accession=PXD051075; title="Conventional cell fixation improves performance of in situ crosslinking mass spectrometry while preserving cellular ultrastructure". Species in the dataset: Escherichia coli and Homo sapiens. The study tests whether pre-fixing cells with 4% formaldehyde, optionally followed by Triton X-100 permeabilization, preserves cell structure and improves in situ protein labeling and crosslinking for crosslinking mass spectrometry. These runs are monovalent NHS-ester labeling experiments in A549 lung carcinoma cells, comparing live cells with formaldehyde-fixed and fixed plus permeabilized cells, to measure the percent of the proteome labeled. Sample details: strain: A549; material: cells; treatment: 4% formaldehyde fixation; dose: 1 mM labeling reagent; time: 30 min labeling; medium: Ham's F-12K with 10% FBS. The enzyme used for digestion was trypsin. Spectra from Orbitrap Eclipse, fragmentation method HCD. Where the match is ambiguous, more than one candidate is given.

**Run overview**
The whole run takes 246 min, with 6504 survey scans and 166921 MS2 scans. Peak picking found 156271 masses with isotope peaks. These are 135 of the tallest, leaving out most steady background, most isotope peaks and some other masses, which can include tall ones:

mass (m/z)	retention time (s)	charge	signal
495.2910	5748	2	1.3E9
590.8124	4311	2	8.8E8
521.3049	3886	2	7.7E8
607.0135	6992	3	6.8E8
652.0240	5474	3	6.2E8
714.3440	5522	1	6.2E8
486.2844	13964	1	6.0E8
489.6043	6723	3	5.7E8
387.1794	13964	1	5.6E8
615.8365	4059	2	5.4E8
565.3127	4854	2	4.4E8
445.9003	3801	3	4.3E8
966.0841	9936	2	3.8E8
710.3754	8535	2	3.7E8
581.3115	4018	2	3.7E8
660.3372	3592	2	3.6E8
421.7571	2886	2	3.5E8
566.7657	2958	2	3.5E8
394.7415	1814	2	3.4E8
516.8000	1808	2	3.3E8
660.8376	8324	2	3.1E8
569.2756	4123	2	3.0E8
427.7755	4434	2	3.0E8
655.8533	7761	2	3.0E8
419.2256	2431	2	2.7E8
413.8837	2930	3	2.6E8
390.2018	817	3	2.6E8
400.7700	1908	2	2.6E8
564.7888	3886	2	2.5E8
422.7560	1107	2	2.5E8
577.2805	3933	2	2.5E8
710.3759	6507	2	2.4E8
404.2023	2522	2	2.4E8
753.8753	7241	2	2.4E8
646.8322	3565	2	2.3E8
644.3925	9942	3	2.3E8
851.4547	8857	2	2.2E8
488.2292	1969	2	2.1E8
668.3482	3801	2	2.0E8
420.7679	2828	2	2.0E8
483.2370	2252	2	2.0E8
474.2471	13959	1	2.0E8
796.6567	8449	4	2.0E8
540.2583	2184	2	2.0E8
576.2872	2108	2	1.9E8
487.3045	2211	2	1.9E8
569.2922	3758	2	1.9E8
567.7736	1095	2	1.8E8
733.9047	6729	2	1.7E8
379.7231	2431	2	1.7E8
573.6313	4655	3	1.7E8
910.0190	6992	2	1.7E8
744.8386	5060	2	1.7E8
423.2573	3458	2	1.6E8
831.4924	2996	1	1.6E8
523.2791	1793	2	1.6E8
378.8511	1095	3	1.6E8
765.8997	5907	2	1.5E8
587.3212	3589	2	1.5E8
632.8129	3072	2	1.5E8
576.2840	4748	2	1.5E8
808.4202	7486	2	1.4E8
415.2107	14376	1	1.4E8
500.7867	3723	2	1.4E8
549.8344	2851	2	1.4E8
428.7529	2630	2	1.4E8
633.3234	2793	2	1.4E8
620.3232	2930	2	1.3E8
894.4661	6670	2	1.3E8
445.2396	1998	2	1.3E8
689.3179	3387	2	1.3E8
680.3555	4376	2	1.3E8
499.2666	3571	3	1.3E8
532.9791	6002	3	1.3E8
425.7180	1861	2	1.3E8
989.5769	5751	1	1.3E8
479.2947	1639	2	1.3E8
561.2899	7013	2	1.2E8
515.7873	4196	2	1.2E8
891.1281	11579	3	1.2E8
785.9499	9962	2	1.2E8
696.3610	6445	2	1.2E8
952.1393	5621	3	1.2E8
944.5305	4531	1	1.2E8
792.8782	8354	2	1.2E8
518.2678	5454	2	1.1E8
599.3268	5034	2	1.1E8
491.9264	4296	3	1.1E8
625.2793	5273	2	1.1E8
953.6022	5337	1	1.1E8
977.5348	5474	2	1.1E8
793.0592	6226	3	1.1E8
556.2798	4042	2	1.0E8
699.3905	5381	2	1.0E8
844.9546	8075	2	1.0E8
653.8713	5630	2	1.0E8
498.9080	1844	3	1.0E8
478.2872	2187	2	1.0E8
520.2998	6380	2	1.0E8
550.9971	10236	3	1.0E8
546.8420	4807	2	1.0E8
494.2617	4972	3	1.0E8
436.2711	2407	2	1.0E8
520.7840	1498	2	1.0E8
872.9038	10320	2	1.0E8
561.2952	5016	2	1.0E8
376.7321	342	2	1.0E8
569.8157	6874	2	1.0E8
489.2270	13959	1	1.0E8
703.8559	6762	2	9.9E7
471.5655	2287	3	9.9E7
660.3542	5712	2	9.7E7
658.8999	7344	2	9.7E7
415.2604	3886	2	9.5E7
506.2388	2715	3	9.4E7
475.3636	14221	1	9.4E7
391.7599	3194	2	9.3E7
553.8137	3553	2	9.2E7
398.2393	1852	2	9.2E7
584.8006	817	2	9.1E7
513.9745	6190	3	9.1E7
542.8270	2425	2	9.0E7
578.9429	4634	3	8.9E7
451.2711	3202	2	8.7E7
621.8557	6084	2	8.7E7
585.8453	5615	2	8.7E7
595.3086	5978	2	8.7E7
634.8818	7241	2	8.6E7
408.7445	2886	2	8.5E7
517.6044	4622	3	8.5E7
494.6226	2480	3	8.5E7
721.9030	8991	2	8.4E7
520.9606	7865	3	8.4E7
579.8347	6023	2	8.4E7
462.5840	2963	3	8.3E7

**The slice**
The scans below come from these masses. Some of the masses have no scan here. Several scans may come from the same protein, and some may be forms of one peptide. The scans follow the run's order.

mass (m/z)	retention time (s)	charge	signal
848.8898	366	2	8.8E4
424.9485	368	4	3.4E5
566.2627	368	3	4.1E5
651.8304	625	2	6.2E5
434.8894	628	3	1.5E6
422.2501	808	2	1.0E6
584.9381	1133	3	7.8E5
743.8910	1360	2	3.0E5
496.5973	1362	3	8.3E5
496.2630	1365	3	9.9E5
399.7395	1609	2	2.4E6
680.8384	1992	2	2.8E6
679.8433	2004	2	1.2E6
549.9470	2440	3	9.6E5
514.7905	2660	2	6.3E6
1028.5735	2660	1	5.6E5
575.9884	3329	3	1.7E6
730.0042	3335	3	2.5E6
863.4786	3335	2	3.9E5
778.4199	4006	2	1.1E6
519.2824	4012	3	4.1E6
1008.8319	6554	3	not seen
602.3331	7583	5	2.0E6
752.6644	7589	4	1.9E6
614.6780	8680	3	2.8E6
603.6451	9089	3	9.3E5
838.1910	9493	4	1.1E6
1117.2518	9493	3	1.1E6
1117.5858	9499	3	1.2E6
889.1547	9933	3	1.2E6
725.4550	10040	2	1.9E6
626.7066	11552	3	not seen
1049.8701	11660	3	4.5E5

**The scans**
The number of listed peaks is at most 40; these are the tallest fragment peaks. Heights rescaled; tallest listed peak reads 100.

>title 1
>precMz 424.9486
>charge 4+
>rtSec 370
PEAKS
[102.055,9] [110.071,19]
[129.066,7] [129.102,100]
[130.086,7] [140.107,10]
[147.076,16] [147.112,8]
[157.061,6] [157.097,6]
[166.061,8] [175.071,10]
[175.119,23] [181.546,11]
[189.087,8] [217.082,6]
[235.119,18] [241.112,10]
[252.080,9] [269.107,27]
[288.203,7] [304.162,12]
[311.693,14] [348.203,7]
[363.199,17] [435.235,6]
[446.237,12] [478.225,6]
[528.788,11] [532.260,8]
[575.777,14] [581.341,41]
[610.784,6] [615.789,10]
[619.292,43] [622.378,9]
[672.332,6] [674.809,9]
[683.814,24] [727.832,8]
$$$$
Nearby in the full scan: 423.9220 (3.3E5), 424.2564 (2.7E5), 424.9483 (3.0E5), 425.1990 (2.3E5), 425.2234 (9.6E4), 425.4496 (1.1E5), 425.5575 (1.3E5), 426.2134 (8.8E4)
Top hit: GVSSESSGDREKDSTR
Chance of being right: 99%
Source protein: Splicing factor 3B subunit 2 (SF3B2, Q13435)
Ions assigned: 175.119 y1 | 363.199 y3 | 478.225 y4 | 446.237 y7++ | 532.260 y9++ | 575.777 y10++ | 619.292 y11++ | 683.814 y12++ | 157.097 b2 | 610.784 y11-NH3++ | 674.809 y12-H2O++ | 129.102 a2 | 147.076 int SS-CO | 157.061 int SS-H2O | 175.071 int SS | 189.087 int ST | 217.082 int SE | 102.055 immonium E

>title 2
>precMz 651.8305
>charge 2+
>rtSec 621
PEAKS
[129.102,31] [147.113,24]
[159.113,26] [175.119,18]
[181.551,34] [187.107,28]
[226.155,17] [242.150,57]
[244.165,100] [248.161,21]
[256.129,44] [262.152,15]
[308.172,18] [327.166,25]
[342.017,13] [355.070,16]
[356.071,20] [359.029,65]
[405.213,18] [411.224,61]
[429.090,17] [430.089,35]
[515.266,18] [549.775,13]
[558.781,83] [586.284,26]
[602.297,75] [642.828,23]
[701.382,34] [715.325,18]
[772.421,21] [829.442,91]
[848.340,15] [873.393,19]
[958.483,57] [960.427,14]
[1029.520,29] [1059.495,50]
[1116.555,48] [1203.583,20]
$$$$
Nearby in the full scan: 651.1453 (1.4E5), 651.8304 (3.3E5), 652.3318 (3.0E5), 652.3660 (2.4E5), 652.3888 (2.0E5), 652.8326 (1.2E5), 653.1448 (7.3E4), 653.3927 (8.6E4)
Top hit: VSSAEGAAKEEPK
Chance of being right: 99%
Source protein: Non-histone chromosomal protein HMG-14 (HMGN1, P05114)
Ions assigned: 147.113 y1 | 244.165 y2 | 701.382 y6 | 772.421 y7 | 829.442 y8 | 958.483 y9 | 1029.520 y10 | 515.266 y10++ | 1116.555 y11 | 558.781 y11++ | 1203.583 y12 | 602.297 y12++ | 187.107 b2 | 1059.495 b11 | 129.102 y1-H2O | 226.155 y2-H2O | 549.775 y11-H2O++ | 256.129 b3-H2O | 327.166 b4-H2O | 159.113 a2 | 642.828 precursor-H2O++

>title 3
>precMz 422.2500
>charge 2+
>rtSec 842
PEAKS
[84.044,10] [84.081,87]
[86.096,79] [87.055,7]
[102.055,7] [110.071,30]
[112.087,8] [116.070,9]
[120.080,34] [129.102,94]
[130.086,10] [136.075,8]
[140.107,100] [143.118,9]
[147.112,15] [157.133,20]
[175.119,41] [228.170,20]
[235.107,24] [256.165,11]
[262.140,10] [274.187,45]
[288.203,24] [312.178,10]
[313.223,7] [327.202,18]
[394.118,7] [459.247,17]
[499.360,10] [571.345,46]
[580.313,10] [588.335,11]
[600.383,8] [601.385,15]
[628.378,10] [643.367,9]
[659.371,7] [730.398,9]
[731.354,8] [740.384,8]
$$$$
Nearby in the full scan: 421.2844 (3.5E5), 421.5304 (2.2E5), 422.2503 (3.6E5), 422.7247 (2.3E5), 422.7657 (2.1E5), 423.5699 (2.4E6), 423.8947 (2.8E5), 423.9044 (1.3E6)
Top hit: K[Propionyl]AAAK[Propionyl]DK
Chance of being right: 40%
Source protein: Non-histone chromosomal protein HMG-14 (HMGN1, P05114), if the peptide is right
Ions assigned: 147.112 y1 | 262.140 y2 | 588.335 y5 | 659.371 y6 | 256.165 b2 | 327.202 b3 | 129.102 y1-H2O | 130.086 y1-NH3 | 157.133 a1 | 228.170 a2 | 84.081 immonium K-NH3

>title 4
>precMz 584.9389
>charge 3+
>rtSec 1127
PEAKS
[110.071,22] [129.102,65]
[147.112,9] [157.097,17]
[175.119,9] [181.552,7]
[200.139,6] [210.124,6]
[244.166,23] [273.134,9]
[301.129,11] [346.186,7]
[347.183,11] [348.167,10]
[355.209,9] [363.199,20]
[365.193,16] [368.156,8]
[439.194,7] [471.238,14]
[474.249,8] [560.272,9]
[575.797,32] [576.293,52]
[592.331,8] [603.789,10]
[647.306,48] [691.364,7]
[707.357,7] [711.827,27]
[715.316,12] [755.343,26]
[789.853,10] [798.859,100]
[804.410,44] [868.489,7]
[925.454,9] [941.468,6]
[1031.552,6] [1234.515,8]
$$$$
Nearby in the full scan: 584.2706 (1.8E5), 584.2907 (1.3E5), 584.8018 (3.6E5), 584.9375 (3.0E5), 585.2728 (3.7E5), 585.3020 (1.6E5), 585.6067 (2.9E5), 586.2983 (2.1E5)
Against scan 1, this peptide measures about 56.03 Da heavier. The peaks in common include that scan's b2, y1 and y3. Shifted by that mass, divided by the ion's charge: that scan's y7++ to 474.249, y9++ to 560.272, y10++ to 603.789, y11++ to 647.306, y12++ to 711.827.
Top hit: GVSSESSGDREK[Propionyl]DSTR
Chance of being right: 75%
Source protein: Splicing factor 3B subunit 2 (SF3B2, Q13435), if the peptide is right
Ions assigned: 175.119 y1 | 363.199 y3 | 474.249 y7++ | 560.272 y9++ | 603.789 y10++ | 647.306 y11++ | 711.827 y12++ | 755.343 y13++ | 798.859 y14++ | 157.097 b2 | 789.853 b15++ | 129.102 a2

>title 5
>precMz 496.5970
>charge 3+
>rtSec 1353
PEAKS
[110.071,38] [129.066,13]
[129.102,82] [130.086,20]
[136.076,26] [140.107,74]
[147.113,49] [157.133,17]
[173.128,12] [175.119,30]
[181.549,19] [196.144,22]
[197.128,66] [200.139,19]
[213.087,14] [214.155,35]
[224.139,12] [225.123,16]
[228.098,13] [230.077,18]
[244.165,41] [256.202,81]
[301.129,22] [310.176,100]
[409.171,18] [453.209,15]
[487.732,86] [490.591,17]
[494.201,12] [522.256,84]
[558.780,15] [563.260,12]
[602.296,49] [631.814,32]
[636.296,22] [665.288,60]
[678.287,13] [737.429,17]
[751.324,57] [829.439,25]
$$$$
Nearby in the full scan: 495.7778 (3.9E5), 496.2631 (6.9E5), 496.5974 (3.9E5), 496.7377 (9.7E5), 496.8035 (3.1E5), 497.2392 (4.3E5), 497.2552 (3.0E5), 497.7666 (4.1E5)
Top hit: K[Propionyl]VSSAEGAAKEEPK picked at isotope +1
Chance of being right: 40%
Source protein: Non-histone chromosomal protein HMG-14 (HMGN1, P05114), if the peptide is right
Ions assigned: 147.113 y1 | 244.165 y2 | 829.439 y8 | 558.780 y11++ | 602.296 y12++ | 129.102 y1-H2O | 130.086 y1-NH3 | 157.133 a1 | 256.202 a2 | 490.591 precursor-NH3+++

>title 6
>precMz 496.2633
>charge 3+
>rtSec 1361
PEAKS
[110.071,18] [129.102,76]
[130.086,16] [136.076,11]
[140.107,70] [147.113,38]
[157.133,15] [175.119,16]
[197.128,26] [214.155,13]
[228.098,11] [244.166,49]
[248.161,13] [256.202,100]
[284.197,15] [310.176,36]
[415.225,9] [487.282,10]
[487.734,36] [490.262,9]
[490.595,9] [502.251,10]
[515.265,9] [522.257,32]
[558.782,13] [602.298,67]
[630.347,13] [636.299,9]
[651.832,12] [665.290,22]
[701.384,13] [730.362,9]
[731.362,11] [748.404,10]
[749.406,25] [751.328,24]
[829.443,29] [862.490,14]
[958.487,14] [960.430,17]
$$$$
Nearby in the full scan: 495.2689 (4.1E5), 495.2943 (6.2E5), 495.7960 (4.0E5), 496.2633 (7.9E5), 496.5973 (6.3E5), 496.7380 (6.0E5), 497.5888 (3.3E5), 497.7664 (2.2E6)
Against scan 2, the neutral mass is about 184.12 Da heavier. Shared peaks include scan 2's y1, y2, y6, y8, y9, y10++, y11++ and y12++.
Top hit: K[Propionyl]VSSAEGAAKEEPK
Chance of being right: 90%
Source protein: Non-histone chromosomal protein HMG-14 (HMGN1, P05114)
Ions assigned: 147.113 y1 | 244.166 y2 | 502.251 y4 | 630.347 y5 | 701.384 y6 | 829.443 y8 | 415.225 y8++ | 958.487 y9 | 515.265 y10++ | 558.782 y11++ | 602.298 y12++ | 651.832 y13++ | 284.197 b2 | 129.102 y1-H2O | 130.086 y1-NH3 | 157.133 a1 | 256.202 a2 | 490.262 precursor-H2O+++ | 490.595 precursor-H2O+++ iso1

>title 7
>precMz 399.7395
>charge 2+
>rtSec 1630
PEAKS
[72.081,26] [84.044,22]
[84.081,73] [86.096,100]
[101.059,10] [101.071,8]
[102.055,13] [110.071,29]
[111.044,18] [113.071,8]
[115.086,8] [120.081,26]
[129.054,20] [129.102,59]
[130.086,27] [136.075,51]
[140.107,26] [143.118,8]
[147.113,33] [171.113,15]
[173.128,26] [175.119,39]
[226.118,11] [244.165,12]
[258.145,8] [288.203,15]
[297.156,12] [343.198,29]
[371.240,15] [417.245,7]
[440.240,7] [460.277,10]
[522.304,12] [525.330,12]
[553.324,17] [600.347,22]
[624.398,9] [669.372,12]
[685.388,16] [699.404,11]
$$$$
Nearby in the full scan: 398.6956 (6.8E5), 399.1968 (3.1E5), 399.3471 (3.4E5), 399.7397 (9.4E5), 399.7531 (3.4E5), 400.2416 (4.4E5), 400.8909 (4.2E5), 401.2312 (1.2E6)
Top hit: IPQALEK
Chance of being right: 95%
Source protein: Splicing factor 3B subunit 2 (SF3B2, Q13435)
Ions assigned: 147.113 y1 | 460.277 y4 | 685.388 y6 | 343.198 y6++ | 129.102 y1-H2O | 130.086 y1-NH3 | 258.145 y2-H2O | 297.156 int PQA | 84.044 immonium E-H2O | 84.081 immonium K-NH3 | 86.096 immonium L/I | 101.071 immonium Q | 102.055 immonium E

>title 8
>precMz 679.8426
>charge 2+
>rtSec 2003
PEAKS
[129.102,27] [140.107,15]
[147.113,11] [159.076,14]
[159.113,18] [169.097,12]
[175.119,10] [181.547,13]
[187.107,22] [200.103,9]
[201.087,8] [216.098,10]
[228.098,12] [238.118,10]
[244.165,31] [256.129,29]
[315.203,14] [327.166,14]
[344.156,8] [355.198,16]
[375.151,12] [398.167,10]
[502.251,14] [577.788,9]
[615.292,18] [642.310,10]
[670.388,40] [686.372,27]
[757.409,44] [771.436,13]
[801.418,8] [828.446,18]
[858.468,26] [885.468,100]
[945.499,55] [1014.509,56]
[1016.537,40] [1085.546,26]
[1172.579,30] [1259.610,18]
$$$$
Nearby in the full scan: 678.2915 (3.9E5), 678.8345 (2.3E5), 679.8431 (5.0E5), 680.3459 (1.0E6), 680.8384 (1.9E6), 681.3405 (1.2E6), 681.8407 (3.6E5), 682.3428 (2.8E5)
Relative to scan 2, this peptide measures about 56.02 Da heavier. The peaks in common include scan 2's b2, y1 and y2. Moved by the same mass: scan 2's y6 to 757.409, y7 to 828.446, y8 to 885.468, y9 to 1014.509, y10 to 1085.546.
Top hit: VSSAEGAAK[Propionyl]EEPK
Chance of being right: 90%
Source protein: Non-histone chromosomal protein HMG-14 (HMGN1, P05114)
Ions assigned: 147.113 y1 | 244.165 y2 | 502.251 y4 | 686.372 y5 | 757.409 y6 | 828.446 y7 | 885.468 y8 | 1014.509 y9 | 1085.546 y10 | 1172.579 y11 | 1259.610 y12 | 187.107 b2 | 129.102 y1-H2O | 355.198 y3-H2O | 577.788 y11-H2O++ | 169.097 b2-H2O | 256.129 b3-H2O | 327.166 b4-H2O | 159.113 a2 | 159.076 int SA | 200.103 int GAA | 201.087 int AE | 375.151 int SSAE

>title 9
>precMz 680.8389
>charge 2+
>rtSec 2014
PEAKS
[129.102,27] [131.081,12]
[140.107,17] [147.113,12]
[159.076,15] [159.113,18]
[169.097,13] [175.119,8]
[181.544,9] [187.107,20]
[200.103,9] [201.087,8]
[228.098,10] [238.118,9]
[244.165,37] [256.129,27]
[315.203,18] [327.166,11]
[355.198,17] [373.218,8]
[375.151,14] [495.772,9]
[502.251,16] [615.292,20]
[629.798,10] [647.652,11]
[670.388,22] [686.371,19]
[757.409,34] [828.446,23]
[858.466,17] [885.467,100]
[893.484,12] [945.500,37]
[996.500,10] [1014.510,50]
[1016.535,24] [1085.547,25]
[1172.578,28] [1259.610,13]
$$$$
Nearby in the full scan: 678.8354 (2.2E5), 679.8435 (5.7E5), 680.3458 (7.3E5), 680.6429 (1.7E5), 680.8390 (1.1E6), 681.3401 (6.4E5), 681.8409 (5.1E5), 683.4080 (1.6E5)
Top hit: VSSAEGAAK[Propionyl]EEPK picked at isotope +2
Chance of being right: 90%
Source protein: Non-histone chromosomal protein HMG-14 (HMGN1, P05114)
Ions assigned: 147.113 y1 | 244.165 y2 | 502.251 y4 | 686.371 y5 | 757.409 y6 | 828.446 y7 | 885.467 y8 | 1014.510 y9 | 1085.547 y10 | 1172.578 y11 | 1259.610 y12 | 187.107 b2 | 129.102 y1-H2O | 355.198 y3-H2O | 996.500 y9-H2O | 169.097 b2-H2O | 256.129 b3-H2O | 327.166 b4-H2O | 159.113 a2 | 131.081 int SA-CO | 159.076 int SA | 200.103 int GAA | 201.087 int AE | 375.151 int SSAE

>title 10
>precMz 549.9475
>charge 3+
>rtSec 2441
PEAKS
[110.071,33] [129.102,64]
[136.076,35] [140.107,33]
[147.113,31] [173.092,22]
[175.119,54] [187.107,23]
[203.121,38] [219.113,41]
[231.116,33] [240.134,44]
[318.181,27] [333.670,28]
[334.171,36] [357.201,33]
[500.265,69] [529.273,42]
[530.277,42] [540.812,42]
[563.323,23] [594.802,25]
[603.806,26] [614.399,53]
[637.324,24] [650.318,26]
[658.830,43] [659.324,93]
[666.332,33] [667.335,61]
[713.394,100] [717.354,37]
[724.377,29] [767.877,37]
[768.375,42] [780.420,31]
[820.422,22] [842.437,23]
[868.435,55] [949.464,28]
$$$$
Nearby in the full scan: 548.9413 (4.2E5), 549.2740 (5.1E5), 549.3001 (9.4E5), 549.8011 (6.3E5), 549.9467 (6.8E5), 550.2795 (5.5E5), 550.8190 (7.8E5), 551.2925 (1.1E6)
Top hit: EALQEKEEQK[Propionyl]TMK
Chance of being right: 80%
Source protein: Splicing factor 3B subunit 2 (SF3B2, Q13435), if the peptide is right
Ions assigned: 147.113 y1 | 563.323 y4 | 820.422 y6 | 949.464 y7 | 603.806 y9++ | 724.377 y11++ | 129.102 y1-H2O | 530.277 y8-H2O++ | 594.802 y9-H2O++ | 658.830 y10-H2O++ | 659.324 y10-NH3++ | 173.092 a2

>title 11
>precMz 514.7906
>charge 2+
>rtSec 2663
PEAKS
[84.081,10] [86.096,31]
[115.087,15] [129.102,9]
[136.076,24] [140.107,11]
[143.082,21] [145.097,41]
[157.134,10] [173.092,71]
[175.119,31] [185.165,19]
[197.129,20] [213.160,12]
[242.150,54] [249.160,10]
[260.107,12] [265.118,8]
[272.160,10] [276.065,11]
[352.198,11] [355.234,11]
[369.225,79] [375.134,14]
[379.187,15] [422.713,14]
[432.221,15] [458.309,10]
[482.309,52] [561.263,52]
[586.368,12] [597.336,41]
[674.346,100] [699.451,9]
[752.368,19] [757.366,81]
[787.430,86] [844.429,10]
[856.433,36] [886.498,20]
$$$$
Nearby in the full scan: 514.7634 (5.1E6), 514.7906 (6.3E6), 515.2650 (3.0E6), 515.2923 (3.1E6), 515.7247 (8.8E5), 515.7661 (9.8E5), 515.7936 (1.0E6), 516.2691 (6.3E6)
Top hit: AAVLLEQER
Chance of being right: 99%
Source protein: Splicing factor 3B subunit 2 (SF3B2, Q13435)
Ions assigned: 175.119 y1 | 432.221 y3 | 561.263 y4 | 674.346 y5 | 787.430 y6 | 886.498 y7 | 143.082 b2 | 242.150 b3 | 355.234 b4 | 115.087 a2 | 86.096 immonium L/I
Probable co-eluting peptide: TAVC[Carbamidomethyl]DIPPR (2+, m/z 514.76): 173.092 b2 | 272.160 b3 | 369.225 y3 | 482.309 y4 | 597.336 y5 | 757.366 y6 | 856.433 y7

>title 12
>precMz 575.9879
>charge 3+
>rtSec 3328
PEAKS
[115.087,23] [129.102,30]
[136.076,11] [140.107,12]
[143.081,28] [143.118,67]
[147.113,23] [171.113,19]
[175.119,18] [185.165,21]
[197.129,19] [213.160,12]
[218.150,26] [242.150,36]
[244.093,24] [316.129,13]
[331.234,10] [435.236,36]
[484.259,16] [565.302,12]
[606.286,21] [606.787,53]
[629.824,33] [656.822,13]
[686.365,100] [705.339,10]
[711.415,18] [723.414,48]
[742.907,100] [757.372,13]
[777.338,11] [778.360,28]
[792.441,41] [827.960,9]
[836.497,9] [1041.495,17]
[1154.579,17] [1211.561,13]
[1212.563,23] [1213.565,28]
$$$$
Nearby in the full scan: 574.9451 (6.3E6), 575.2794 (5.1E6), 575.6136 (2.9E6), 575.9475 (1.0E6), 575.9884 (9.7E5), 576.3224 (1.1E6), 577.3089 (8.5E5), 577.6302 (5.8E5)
Top hit: AAVLLEQERQQEIAK
Chance of being right: 99%
Source protein: Splicing factor 3B subunit 2 (SF3B2, Q13435)
Ions assigned: 147.113 y1 | 218.150 y2 | 331.234 y3 | 565.302 y9++ | 629.824 y10++ | 686.365 y11++ | 742.907 y12++ | 792.441 y13++ | 827.960 y14++ | 143.081 b2 | 242.150 b3 | 129.102 y1-H2O | 115.087 a2 | 143.118 int AV-CO | 171.113 int AV | 185.165 int VL-CO | 213.160 int VL

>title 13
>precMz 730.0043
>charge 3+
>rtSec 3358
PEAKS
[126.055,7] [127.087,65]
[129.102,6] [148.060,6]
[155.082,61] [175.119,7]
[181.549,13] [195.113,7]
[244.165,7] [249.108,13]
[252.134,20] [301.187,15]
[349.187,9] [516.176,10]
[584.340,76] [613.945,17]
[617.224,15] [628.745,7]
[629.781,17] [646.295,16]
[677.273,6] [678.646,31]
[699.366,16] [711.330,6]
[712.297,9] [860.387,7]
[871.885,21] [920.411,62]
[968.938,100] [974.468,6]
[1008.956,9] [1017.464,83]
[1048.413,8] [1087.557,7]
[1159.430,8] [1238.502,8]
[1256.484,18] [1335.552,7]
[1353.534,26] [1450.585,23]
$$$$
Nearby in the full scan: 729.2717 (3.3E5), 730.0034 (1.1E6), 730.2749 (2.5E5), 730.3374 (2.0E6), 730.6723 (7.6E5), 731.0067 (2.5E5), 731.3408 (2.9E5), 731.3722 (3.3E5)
Top hit: GPPPPPGDENREMDDPSVGPK
Chance of being right: 90%
Source protein: Splicing factor 3B subunit 2 (SF3B2, Q13435)
Ions assigned: 244.165 y2 | 301.187 y3 | 584.340 y6 | 699.366 y7 | 871.885 y16++ | 920.411 y17++ | 968.938 y18++ | 646.295 y18+++ | 1017.464 y19++ | 678.646 y19+++ | 155.082 b2 | 252.134 b3 | 349.187 b4 | 129.102 y1-H2O | 1008.956 y19-NH3++ | 127.087 a2 | 195.113 int PP

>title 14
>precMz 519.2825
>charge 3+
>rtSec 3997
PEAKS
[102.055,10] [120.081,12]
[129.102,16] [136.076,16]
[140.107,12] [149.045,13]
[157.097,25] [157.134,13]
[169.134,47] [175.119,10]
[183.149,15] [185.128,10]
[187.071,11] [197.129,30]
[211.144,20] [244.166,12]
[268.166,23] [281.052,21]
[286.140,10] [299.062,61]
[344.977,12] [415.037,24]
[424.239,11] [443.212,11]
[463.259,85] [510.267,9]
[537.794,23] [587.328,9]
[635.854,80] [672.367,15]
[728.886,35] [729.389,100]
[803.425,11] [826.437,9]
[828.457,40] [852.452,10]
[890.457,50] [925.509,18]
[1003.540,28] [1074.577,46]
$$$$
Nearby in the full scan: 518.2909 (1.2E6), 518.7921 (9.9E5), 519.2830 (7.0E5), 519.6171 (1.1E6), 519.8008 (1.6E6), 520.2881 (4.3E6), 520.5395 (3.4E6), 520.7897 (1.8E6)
Top hit: VGEPVALSEEERLK
Chance of being right: 99%
Source protein: Splicing factor 3B subunit 2 (SF3B2, Q13435)
Ions assigned: 803.425 y6 | 890.457 y7 | 1003.540 y8 | 1074.577 y9 | 537.794 y9++ | 587.328 y10++ | 635.854 y11++ | 424.239 y11+++ | 728.886 y13++ | 157.097 b2 | 286.140 b3 | 129.102 a2 | 268.166 int PVA | 102.055 immonium E
Probable co-eluting peptide: IPVGPETLGR (2+, m/z 519.80): 175.119 y1 | 211.144 b2 | 672.367 y6 | 729.389 y7 | 828.457 y8 | 925.509 y9

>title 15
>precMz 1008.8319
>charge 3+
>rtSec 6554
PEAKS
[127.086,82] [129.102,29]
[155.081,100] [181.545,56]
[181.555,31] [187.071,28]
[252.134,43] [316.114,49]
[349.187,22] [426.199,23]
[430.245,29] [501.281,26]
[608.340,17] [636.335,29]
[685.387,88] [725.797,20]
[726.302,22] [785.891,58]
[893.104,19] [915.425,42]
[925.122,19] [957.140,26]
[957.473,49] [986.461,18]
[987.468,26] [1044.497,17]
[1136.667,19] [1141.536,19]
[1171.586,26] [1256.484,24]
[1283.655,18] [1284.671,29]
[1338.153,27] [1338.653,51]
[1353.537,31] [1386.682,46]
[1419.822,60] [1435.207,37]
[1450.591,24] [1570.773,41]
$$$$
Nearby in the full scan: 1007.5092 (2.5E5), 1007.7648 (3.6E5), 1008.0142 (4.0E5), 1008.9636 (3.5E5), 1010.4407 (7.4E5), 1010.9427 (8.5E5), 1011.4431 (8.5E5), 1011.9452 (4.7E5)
Top hit: GPPPPPGDENREMDDPSVGPK[Propionyl]IPQALEK picked at isotope +1
Chance of being right: 40%
Source protein: Splicing factor 3B subunit 2 (SF3B2, Q13435), if the peptide is right
Ions assigned: 685.387 y6 | 1136.667 y10 | 1419.822 y13 | 1338.153 y24++ | 1386.682 y25++ | 1435.207 y26++ | 957.140 y26+++ | 155.081 b2 | 252.134 b3 | 349.187 b4 | 129.102 y1-H2O | 127.086 a2 | 957.473 y26+++ iso1 | 1338.653 y24++ iso1

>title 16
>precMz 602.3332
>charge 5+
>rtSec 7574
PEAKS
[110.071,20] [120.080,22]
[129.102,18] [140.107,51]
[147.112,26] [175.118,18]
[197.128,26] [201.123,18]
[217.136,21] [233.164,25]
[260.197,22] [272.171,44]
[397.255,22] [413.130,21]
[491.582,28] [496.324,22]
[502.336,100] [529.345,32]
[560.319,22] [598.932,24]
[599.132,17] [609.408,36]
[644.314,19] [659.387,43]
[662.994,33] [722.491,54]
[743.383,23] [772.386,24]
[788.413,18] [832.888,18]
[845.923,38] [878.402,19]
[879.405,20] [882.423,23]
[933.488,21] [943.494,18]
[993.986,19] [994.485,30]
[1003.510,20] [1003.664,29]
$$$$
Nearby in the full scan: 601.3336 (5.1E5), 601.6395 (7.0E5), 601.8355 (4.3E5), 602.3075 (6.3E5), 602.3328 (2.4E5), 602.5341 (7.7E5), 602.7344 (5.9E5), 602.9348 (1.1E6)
Top hit: QLVARPDVVEMHDVTAQDPK[Propionyl]LLVHLK
Chance of being right: 40%
Source protein: Splicing factor 3B subunit 2 (SF3B2, Q13435), if the peptide is right
Ions assigned: 147.112 y1 | 260.197 y2 | 397.255 y3 | 496.324 y4 | 609.408 y5 | 722.491 y6 | 1003.664 y8 | 502.336 y8++ | 129.102 y1-H2O | 993.986 b18-H2O++ | 994.485 b18-NH3++ | 598.932 precursor-NH3^5 | 201.123 int VT | 110.071 immonium H | 599.132 precursor-NH3^5 iso1

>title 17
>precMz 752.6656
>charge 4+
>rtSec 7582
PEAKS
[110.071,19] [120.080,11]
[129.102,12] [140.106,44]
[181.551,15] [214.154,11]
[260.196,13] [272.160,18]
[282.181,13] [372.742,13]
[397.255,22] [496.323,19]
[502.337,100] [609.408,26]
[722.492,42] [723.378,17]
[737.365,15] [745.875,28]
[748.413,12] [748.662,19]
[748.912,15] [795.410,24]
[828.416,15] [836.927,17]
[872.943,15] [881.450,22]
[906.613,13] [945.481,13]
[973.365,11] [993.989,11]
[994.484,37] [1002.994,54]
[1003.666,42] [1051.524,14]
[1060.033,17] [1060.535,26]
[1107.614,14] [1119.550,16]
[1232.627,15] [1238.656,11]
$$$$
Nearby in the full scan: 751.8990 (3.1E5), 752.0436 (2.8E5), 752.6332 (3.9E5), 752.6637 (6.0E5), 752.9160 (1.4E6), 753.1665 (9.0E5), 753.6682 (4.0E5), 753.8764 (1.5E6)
Top hit: QLVARPDVVEMHDVTAQDPK[Propionyl]LLVHLK
Chance of being right: 90%
Source protein: Splicing factor 3B subunit 2 (SF3B2, Q13435)
Ions assigned: 260.196 y2 | 397.255 y3 | 496.323 y4 | 609.408 y5 | 722.492 y6 | 906.613 y7 | 1003.666 y8 | 502.337 y8++ | 1107.614 b10 | 1238.656 b11 | 745.875 b13++ | 795.410 b14++ | 881.450 b16++ | 945.481 b17++ | 1002.994 b18++ | 1051.524 b19++ | 129.102 y1-H2O | 737.365 b13-NH3++ | 836.927 b15-H2O++ | 872.943 b16-NH3++ | 993.989 b18-H2O++ | 994.484 b18-NH3++ | 214.154 a2 | 748.413 precursor-NH3++++ | 272.160 int VTA | 282.181 int PK[Propionyl] | 110.071 immonium H | 748.662 precursor-NH3++++ iso1 | 748.912 precursor-NH3++++ iso2

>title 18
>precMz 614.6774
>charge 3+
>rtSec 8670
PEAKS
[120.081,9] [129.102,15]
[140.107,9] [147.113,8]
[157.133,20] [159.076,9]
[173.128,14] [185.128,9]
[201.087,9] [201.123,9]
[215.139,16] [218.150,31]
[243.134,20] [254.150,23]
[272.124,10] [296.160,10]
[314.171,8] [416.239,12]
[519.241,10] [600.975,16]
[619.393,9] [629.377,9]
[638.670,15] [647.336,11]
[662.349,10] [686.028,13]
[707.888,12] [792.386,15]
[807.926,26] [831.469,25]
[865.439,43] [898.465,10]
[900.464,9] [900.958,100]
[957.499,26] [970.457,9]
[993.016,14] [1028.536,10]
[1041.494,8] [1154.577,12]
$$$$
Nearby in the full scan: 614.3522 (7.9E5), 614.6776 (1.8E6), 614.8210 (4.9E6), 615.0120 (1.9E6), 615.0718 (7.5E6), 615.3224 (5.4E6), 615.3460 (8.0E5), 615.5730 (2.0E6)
Top hit: GIEKPPFELPDFIK[Propionyl]R
Chance of being right: 40%
Source protein: Splicing factor 3B subunit 2 (SF3B2, Q13435), if the peptide is right
Ions assigned: 619.393 y4 | 831.469 y6 | 416.239 y6++ | 707.888 y11++ | 898.465 b8 | 254.150 b5-H2O++ | 120.081 immonium F

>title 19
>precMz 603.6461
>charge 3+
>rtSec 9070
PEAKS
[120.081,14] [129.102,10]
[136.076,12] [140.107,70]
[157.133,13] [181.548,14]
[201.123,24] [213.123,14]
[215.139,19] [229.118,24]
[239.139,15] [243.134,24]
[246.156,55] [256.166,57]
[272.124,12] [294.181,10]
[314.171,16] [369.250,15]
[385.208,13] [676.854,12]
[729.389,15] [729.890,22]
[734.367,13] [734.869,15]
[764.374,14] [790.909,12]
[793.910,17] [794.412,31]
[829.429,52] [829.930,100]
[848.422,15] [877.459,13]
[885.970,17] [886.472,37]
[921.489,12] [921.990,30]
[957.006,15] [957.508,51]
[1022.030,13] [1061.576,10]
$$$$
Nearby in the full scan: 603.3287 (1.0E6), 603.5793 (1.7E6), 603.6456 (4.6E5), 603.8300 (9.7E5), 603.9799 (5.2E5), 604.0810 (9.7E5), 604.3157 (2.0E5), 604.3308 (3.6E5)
Top hit: IDIDYQK[Propionyl]LHDAFFK
Chance of being right: 90%
Source protein: Splicing factor 3B subunit 2 (SF3B2, Q13435)
Ions assigned: 294.181 y2 | 764.374 y6 | 877.459 y7 | 1061.576 y8 | 676.854 y10++ | 734.367 y11++ | 790.909 y12++ | 848.422 y13++ | 229.118 b2 | 129.102 y1-H2O | 201.123 a2 | 120.081 immonium F | 136.076 immonium Y | 734.869 y11++ iso1

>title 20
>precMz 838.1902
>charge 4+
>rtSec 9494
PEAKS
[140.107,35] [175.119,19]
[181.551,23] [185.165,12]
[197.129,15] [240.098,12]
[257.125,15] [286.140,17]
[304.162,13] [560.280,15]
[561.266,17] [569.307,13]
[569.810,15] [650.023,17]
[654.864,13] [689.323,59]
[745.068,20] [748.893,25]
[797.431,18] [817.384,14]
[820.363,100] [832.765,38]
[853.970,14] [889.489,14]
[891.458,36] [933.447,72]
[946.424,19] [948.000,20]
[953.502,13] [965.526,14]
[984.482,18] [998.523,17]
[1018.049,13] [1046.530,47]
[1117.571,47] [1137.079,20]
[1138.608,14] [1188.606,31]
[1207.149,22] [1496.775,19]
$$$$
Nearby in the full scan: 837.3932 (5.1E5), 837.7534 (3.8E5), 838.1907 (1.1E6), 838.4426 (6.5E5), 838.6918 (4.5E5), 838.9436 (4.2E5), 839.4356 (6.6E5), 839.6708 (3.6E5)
Top hit: VGEPVALSEEERLK[Propionyl]LAQQQAALLMQQEER
Chance of being right: 65%
Source protein: Splicing factor 3B subunit 2 (SF3B2, Q13435), if the peptide is right
Ions assigned: 175.119 y1 | 304.162 y2 | 561.266 y4 | 689.323 y5 | 820.363 y6 | 933.447 y7 | 1046.530 y8 | 1117.571 y9 | 1188.606 y10 | 286.140 b3 | 797.431 b14++ | 853.970 b15++ | 889.489 b16++ | 745.068 b20+++ | 197.129 int PV | 257.125 int QQ

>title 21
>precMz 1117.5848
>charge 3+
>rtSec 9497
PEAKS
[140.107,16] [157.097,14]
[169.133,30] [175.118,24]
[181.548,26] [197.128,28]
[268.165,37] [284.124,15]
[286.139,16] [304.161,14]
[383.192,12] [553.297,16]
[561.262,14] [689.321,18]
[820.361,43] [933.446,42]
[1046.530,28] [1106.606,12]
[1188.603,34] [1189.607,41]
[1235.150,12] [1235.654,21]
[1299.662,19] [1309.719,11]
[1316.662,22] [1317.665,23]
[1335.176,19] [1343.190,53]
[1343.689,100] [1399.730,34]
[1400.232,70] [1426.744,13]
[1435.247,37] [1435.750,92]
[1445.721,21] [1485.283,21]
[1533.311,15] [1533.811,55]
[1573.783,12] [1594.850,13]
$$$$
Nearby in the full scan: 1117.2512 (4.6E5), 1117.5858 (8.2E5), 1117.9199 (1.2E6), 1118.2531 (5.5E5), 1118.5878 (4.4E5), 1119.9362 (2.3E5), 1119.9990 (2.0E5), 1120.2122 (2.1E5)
Relative to scan 14, the neutral mass is about 1794.91 Da heavier. Recurring here: that scan's b2 and b3. Shifted by that mass, divided by the ion's charge: scan 14's y9++ to 1435.247 (y24++ here), y11++ to 1533.311 (y26++ here).
Top hit: VGEPVALSEEERLK[Carbamidomethyl]LAQQQAALLMQQEER
Chance of being right: 60%
Other contenders: VGEPVALSEEE[Carbamidomethyl]RLKLAQQQAALLMQQEER 5%; VGEPVALSEE[Carbamidomethyl]ERLKLAQQQAALLMQQEER 5%
The site of the modification is ambiguous.
Source protein: Splicing factor 3B subunit 2 (SF3B2, Q13435), if the peptide is right
Ions assigned for the first candidate: 175.118 y1 | 304.161 y2 | 561.262 y4 | 689.321 y5 | 820.361 y6 | 933.446 y7 | 1046.530 y8 | 1188.603 y10 | 1316.662 y11 | 1235.150 y20++ | 1299.662 y21++ | 1343.190 y22++ | 1399.730 y23++ | 1435.247 y24++ | 1533.311 y26++ | 157.097 b2 | 286.139 b3 | 383.192 b4 | 553.297 b6 | 1594.850 b14 | 1426.744 y24-NH3++ | 169.133 int PV-CO | 197.128 int PV | 268.165 int PVA | 284.124 int GEP | 1189.607 y10 iso1 | 1235.654 y20++ iso1 | 1317.665 y11 iso1 | 1343.689 y22++ iso1 | 1400.232 y23++ iso1 | 1435.750 y24++ iso1

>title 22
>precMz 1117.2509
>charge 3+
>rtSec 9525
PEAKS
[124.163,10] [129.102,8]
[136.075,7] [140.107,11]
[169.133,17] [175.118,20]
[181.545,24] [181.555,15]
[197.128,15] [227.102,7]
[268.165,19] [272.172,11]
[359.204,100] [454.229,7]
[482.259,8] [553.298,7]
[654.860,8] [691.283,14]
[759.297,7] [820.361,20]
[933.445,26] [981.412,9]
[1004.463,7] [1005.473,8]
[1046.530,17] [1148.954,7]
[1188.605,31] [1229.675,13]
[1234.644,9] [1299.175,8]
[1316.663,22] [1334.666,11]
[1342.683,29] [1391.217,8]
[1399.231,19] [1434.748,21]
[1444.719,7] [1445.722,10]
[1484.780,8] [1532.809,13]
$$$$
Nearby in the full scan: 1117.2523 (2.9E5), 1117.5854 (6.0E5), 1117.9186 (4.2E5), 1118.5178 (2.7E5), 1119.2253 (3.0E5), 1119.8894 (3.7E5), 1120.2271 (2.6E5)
Top hit: VGEPVALSEEERLK[Propionyl]LAQQQAALLMQQEER
Chance of being right: 40%
Source protein: Splicing factor 3B subunit 2 (SF3B2, Q13435), if the peptide is right
Ions assigned: 175.118 y1 | 820.361 y6 | 933.445 y7 | 1046.530 y8 | 1188.605 y10 | 1316.663 y11 | 1444.719 y12 | 1234.644 y20++ | 1299.175 y21++ | 1342.683 y22++ | 1399.231 y23++ | 1434.748 y24++ | 1532.809 y26++ | 482.259 b5 | 553.298 b6 | 129.102 a2 | 169.133 int PV-CO | 197.128 int PV | 227.102 int EP | 268.165 int PVA | 1445.722 y12 iso1

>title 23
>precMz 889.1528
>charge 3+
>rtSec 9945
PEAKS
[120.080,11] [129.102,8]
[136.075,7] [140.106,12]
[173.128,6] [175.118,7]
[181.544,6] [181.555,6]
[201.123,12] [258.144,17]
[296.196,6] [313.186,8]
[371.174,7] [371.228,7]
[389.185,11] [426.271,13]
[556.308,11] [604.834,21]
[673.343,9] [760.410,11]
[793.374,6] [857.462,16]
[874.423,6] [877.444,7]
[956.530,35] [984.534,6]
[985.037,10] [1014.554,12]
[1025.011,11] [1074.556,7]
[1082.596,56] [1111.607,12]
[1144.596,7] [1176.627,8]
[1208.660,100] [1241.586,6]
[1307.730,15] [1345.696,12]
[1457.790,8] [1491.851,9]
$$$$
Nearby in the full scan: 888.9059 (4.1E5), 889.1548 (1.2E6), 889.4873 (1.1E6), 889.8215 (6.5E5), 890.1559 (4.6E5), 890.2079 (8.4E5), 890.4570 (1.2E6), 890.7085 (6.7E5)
Top hit: ISLGMPVGPNAHK[Propionyl]VPPPWLIAMQR
Chance of being right: 40%
Source protein: Splicing factor 3B subunit 2 (SF3B2, Q13435), if the peptide is right
Ions assigned: 175.118 y1 | 1014.554 y8 | 1111.607 y9 | 556.308 y9++ | 1208.660 y10 | 604.834 y10++ | 1307.730 y11 | 1491.851 y12 | 984.534 y17++ | 1082.596 y19++ | 1176.627 y21++ | 201.123 b2 | 371.228 b4 | 1457.790 b14 | 296.196 b3-H2O | 173.128 a2 | 258.144 int SLG | 389.185 int SLGM | 985.037 y17++ iso1

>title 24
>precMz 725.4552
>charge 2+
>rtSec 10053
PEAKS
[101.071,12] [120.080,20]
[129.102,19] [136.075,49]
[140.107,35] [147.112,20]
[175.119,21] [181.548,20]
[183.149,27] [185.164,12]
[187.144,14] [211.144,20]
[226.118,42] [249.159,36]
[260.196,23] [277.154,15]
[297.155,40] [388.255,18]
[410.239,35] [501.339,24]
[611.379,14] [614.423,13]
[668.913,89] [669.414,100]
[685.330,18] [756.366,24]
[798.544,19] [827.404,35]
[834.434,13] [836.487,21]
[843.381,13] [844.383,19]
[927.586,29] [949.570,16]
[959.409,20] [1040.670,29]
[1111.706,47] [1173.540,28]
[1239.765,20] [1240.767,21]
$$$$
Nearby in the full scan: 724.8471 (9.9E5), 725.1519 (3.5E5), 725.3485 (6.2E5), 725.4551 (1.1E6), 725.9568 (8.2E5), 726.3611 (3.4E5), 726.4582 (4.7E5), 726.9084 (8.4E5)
Against scan 7, this peptide measures about 651.43 Da heavier. Shared peaks include scan 7's y1. Shifted by that mass, divided by the ion's charge: scan 7's y4 to 1111.706 (y9 here), y6++ to 668.913 (y11++ here).
Top hit: IPQALEK[Propionyl]ILQLK
Chance of being right: 90%
Source protein: Splicing factor 3B subunit 2 (SF3B2, Q13435)
Ions assigned: 147.112 y1 | 260.196 y2 | 388.255 y3 | 501.339 y4 | 614.423 y5 | 798.544 y6 | 927.586 y7 | 1040.670 y8 | 1111.706 y9 | 1239.765 y10 | 668.913 y11++ | 211.144 b2 | 410.239 b4 | 836.487 b7 | 949.570 b8 | 129.102 y1-H2O | 611.379 y10-H2O++ | 183.149 a2 | 226.118 int PQ | 297.155 int PQA | 101.071 immonium Q | 669.414 y11++ iso1 | 1240.767 y10 iso1

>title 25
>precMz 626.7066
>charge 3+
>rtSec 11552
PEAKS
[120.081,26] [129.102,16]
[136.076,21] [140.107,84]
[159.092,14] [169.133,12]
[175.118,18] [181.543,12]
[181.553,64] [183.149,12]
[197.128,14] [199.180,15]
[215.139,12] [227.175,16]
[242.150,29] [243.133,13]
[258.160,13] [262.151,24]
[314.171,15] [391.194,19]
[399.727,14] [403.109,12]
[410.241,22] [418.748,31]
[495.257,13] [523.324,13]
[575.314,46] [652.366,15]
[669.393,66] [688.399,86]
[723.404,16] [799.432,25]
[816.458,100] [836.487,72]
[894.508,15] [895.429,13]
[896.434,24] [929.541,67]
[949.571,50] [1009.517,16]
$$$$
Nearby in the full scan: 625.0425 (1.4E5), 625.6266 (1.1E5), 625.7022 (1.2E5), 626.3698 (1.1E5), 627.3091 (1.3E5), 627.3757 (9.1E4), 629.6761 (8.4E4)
Compared with scan 24, the neutral mass is about 428.20 Da heavier. Shared peaks include that scan's b4, b7 and b8. Shifted by that mass: that scan's y1 to 575.314 (y4 here), y2 to 688.399 (y5 here), y3 to 816.458 (y6 here), y4 to 929.541 (y7 here).
Top hit: IPQALEK[Propionyl]ILQLK[Propionyl]ESR
Chance of being right: 90%
Source protein: Splicing factor 3B subunit 2 (SF3B2, Q13435)
Ions assigned: 175.118 y1 | 262.151 y2 | 391.194 y3 | 575.314 y4 | 688.399 y5 | 816.458 y6 | 929.541 y7 | 410.241 b4 | 523.324 b5 | 652.366 b6 | 836.487 b7 | 418.748 b7++ | 949.571 b8 | 799.432 y6-NH3 | 399.727 y6-H2O++ | 669.393 y10-H2O++ | 183.149 a2 | 199.180 int IL-CO | 215.139 int LE-CO | 227.175 int IL | 242.150 int LQ | 243.133 int LE | 314.171 int EK[Propionyl] | 723.404 int PQALEK[Propionyl]

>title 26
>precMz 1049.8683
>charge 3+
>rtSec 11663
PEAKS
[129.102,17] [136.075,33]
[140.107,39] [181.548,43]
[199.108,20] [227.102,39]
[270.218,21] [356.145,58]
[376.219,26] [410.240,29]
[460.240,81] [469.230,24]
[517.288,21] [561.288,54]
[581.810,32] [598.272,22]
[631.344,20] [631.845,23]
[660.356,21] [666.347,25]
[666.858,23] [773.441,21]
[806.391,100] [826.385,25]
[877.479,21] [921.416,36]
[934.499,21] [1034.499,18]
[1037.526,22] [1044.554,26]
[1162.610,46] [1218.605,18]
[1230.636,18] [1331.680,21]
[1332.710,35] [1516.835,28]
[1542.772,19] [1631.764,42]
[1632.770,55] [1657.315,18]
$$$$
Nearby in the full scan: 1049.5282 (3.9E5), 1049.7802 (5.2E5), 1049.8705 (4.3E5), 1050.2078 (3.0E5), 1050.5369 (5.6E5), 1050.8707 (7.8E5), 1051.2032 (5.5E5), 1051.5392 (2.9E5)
Top hit: K[Propionyl]GPAPELQGVEVALAPEELELDPMAMTQK
Chance of being right: 30%
Other contenders: [Propionyl]-KGPAPELQGVEVALAPEELELDPMAMTQK 5%
The site of the modification is ambiguous.
Source protein: Splicing factor 3B subunit 2 (SF3B2, Q13435), if the peptide is right
Ions assigned for the first candidate: 376.219 y3 | 806.391 y7 | 921.416 y8 | 1034.499 y9 | 1631.764 y14 | 410.240 b4 | 877.479 b8 | 934.499 b9 | 517.288 b10++ | 1162.610 b11 | 581.810 b11++ | 631.344 b12++ | 1332.710 b13 | 666.858 b13++ | 1516.835 b15 | 129.102 y1-H2O | 356.145 int PEE | 469.230 int PEEL | 598.272 int PEELE | 631.845 b12++ iso1 | 1632.770 y14 iso1

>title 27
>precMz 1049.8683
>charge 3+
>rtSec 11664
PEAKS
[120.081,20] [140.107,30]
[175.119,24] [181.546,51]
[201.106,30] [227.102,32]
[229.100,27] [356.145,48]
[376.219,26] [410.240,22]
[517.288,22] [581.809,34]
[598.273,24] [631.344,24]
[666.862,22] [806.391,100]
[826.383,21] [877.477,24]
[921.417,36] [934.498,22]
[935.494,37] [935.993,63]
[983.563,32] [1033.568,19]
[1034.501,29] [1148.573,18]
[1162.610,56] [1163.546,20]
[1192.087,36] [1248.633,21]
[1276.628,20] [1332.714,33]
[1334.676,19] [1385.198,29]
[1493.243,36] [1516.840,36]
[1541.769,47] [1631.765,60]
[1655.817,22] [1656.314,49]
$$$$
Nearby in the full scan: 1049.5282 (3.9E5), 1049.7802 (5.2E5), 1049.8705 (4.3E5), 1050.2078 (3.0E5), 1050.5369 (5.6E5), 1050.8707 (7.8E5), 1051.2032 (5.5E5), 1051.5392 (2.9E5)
Top hit: [Propionyl]-KGPAPELQGVEVALAPEELELDPMAMTQK
Chance of being right: 55%
Other contenders: K[Propionyl]GPAPELQGVEVALAPEELELDPMAMTQK 30%
The site of the modification is ambiguous.
Source protein: Splicing factor 3B subunit 2 (SF3B2, Q13435)
Ions assigned for the first candidate: 376.219 y3 | 806.391 y7 | 921.417 y8 | 1034.501 y9 | 1163.546 y10 | 1276.628 y11 | 1631.765 y14 | 410.240 b4 | 877.477 b8 | 934.498 b9 | 1033.568 b10 | 517.288 b10++ | 1162.610 b11 | 581.809 b11++ | 631.344 b12++ | 1332.714 b13 | 666.862 b13++ | 1516.840 b15 | 201.106 int PM-CO | 227.102 int PE | 229.100 int PM | 356.145 int PEE | 598.273 int PEELE

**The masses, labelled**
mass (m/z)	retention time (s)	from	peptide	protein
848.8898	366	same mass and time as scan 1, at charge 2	GVSSESSGDREKDSTR	SF3B2
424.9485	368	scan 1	GVSSESSGDREKDSTR	SF3B2
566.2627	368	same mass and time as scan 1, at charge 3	GVSSESSGDREKDSTR	SF3B2
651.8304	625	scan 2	VSSAEGAAKEEPK	HMGN1
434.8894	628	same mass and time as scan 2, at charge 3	VSSAEGAAKEEPK	HMGN1
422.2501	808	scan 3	K[Propionyl]AAAK[Propionyl]DK (only a guess)	HMGN1, if the peptide is right
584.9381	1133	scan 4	GVSSESSGDREK[Propionyl]DSTR (uncertain)	SF3B2, if the peptide is right
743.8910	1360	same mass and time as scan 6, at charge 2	K[Propionyl]VSSAEGAAKEEPK	HMGN1
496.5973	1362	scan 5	K[Propionyl]VSSAEGAAKEEPK picked at isotope +1 (only a guess)	HMGN1, if the peptide is right
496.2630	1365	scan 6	K[Propionyl]VSSAEGAAKEEPK	HMGN1
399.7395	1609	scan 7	IPQALEK	SF3B2
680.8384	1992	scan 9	VSSAEGAAK[Propionyl]EEPK picked at isotope +2	HMGN1
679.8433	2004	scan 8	VSSAEGAAK[Propionyl]EEPK	HMGN1
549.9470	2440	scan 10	EALQEKEEQK[Propionyl]TMK (uncertain)	SF3B2, if the peptide is right
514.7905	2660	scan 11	AAVLLEQER	SF3B2
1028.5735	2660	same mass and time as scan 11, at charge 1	AAVLLEQER	SF3B2
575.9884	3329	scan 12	AAVLLEQERQQEIAK	SF3B2
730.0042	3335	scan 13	GPPPPPGDENREMDDPSVGPK	SF3B2
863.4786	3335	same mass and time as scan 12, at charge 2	AAVLLEQERQQEIAK	SF3B2
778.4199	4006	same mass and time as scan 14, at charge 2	VGEPVALSEEERLK	SF3B2
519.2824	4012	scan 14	VGEPVALSEEERLK	SF3B2
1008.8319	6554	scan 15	GPPPPPGDENREMDDPSVGPK[Propionyl]IPQALEK picked at isotope +1 (only a guess)	SF3B2, if the peptide is right
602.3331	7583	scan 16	QLVARPDVVEMHDVTAQDPK[Propionyl]LLVHLK (only a guess)	SF3B2, if the peptide is right
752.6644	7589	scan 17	QLVARPDVVEMHDVTAQDPK[Propionyl]LLVHLK	SF3B2
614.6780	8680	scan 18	GIEKPPFELPDFIK[Propionyl]R (only a guess)	SF3B2, if the peptide is right
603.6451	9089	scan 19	IDIDYQK[Propionyl]LHDAFFK	SF3B2
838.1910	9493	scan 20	VGEPVALSEEERLK[Propionyl]LAQQQAALLMQQEER (uncertain)	SF3B2, if the peptide is right
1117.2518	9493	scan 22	VGEPVALSEEERLK[Propionyl]LAQQQAALLMQQEER (only a guess)	SF3B2, if the peptide is right
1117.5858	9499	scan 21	VGEPVALSEEERLK[Carbamidomethyl]LAQQQAALLMQQEER (uncertain)	SF3B2, if the peptide is right
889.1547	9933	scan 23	ISLGMPVGPNAHK[Propionyl]VPPPWLIAMQR (only a guess)	SF3B2, if the peptide is right
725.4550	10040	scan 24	IPQALEK[Propionyl]ILQLK	SF3B2
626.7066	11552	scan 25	IPQALEK[Propionyl]ILQLK[Propionyl]ESR	SF3B2
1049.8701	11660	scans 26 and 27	[Propionyl]-KGPAPELQGVEVALAPEELELDPMAMTQK (site uncertain)	SF3B2

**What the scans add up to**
- Scans 1, 7, 11, 12, 13, 14, 17, 19, 24, 25 and 27: 11 peptides of Splicing factor 3B subunit 2 (SF3B2, Q13435). These scans cover residues 135-148, 184-198, 248-283, 341-356, 467-492, 564-577 and 815-843 of its 895 residues. Scans 4, 10, 15, 16, 18, 20, 21, 22, 23 and 26 may belong here too.
- Scans 2, 6, 8 and 9: 2 peptides of Non-histone chromosomal protein HMG-14 (HMGN1, P05114). These scans cover residues 5-18 of its 100 residues. Scans 3 and 5 may belong here too.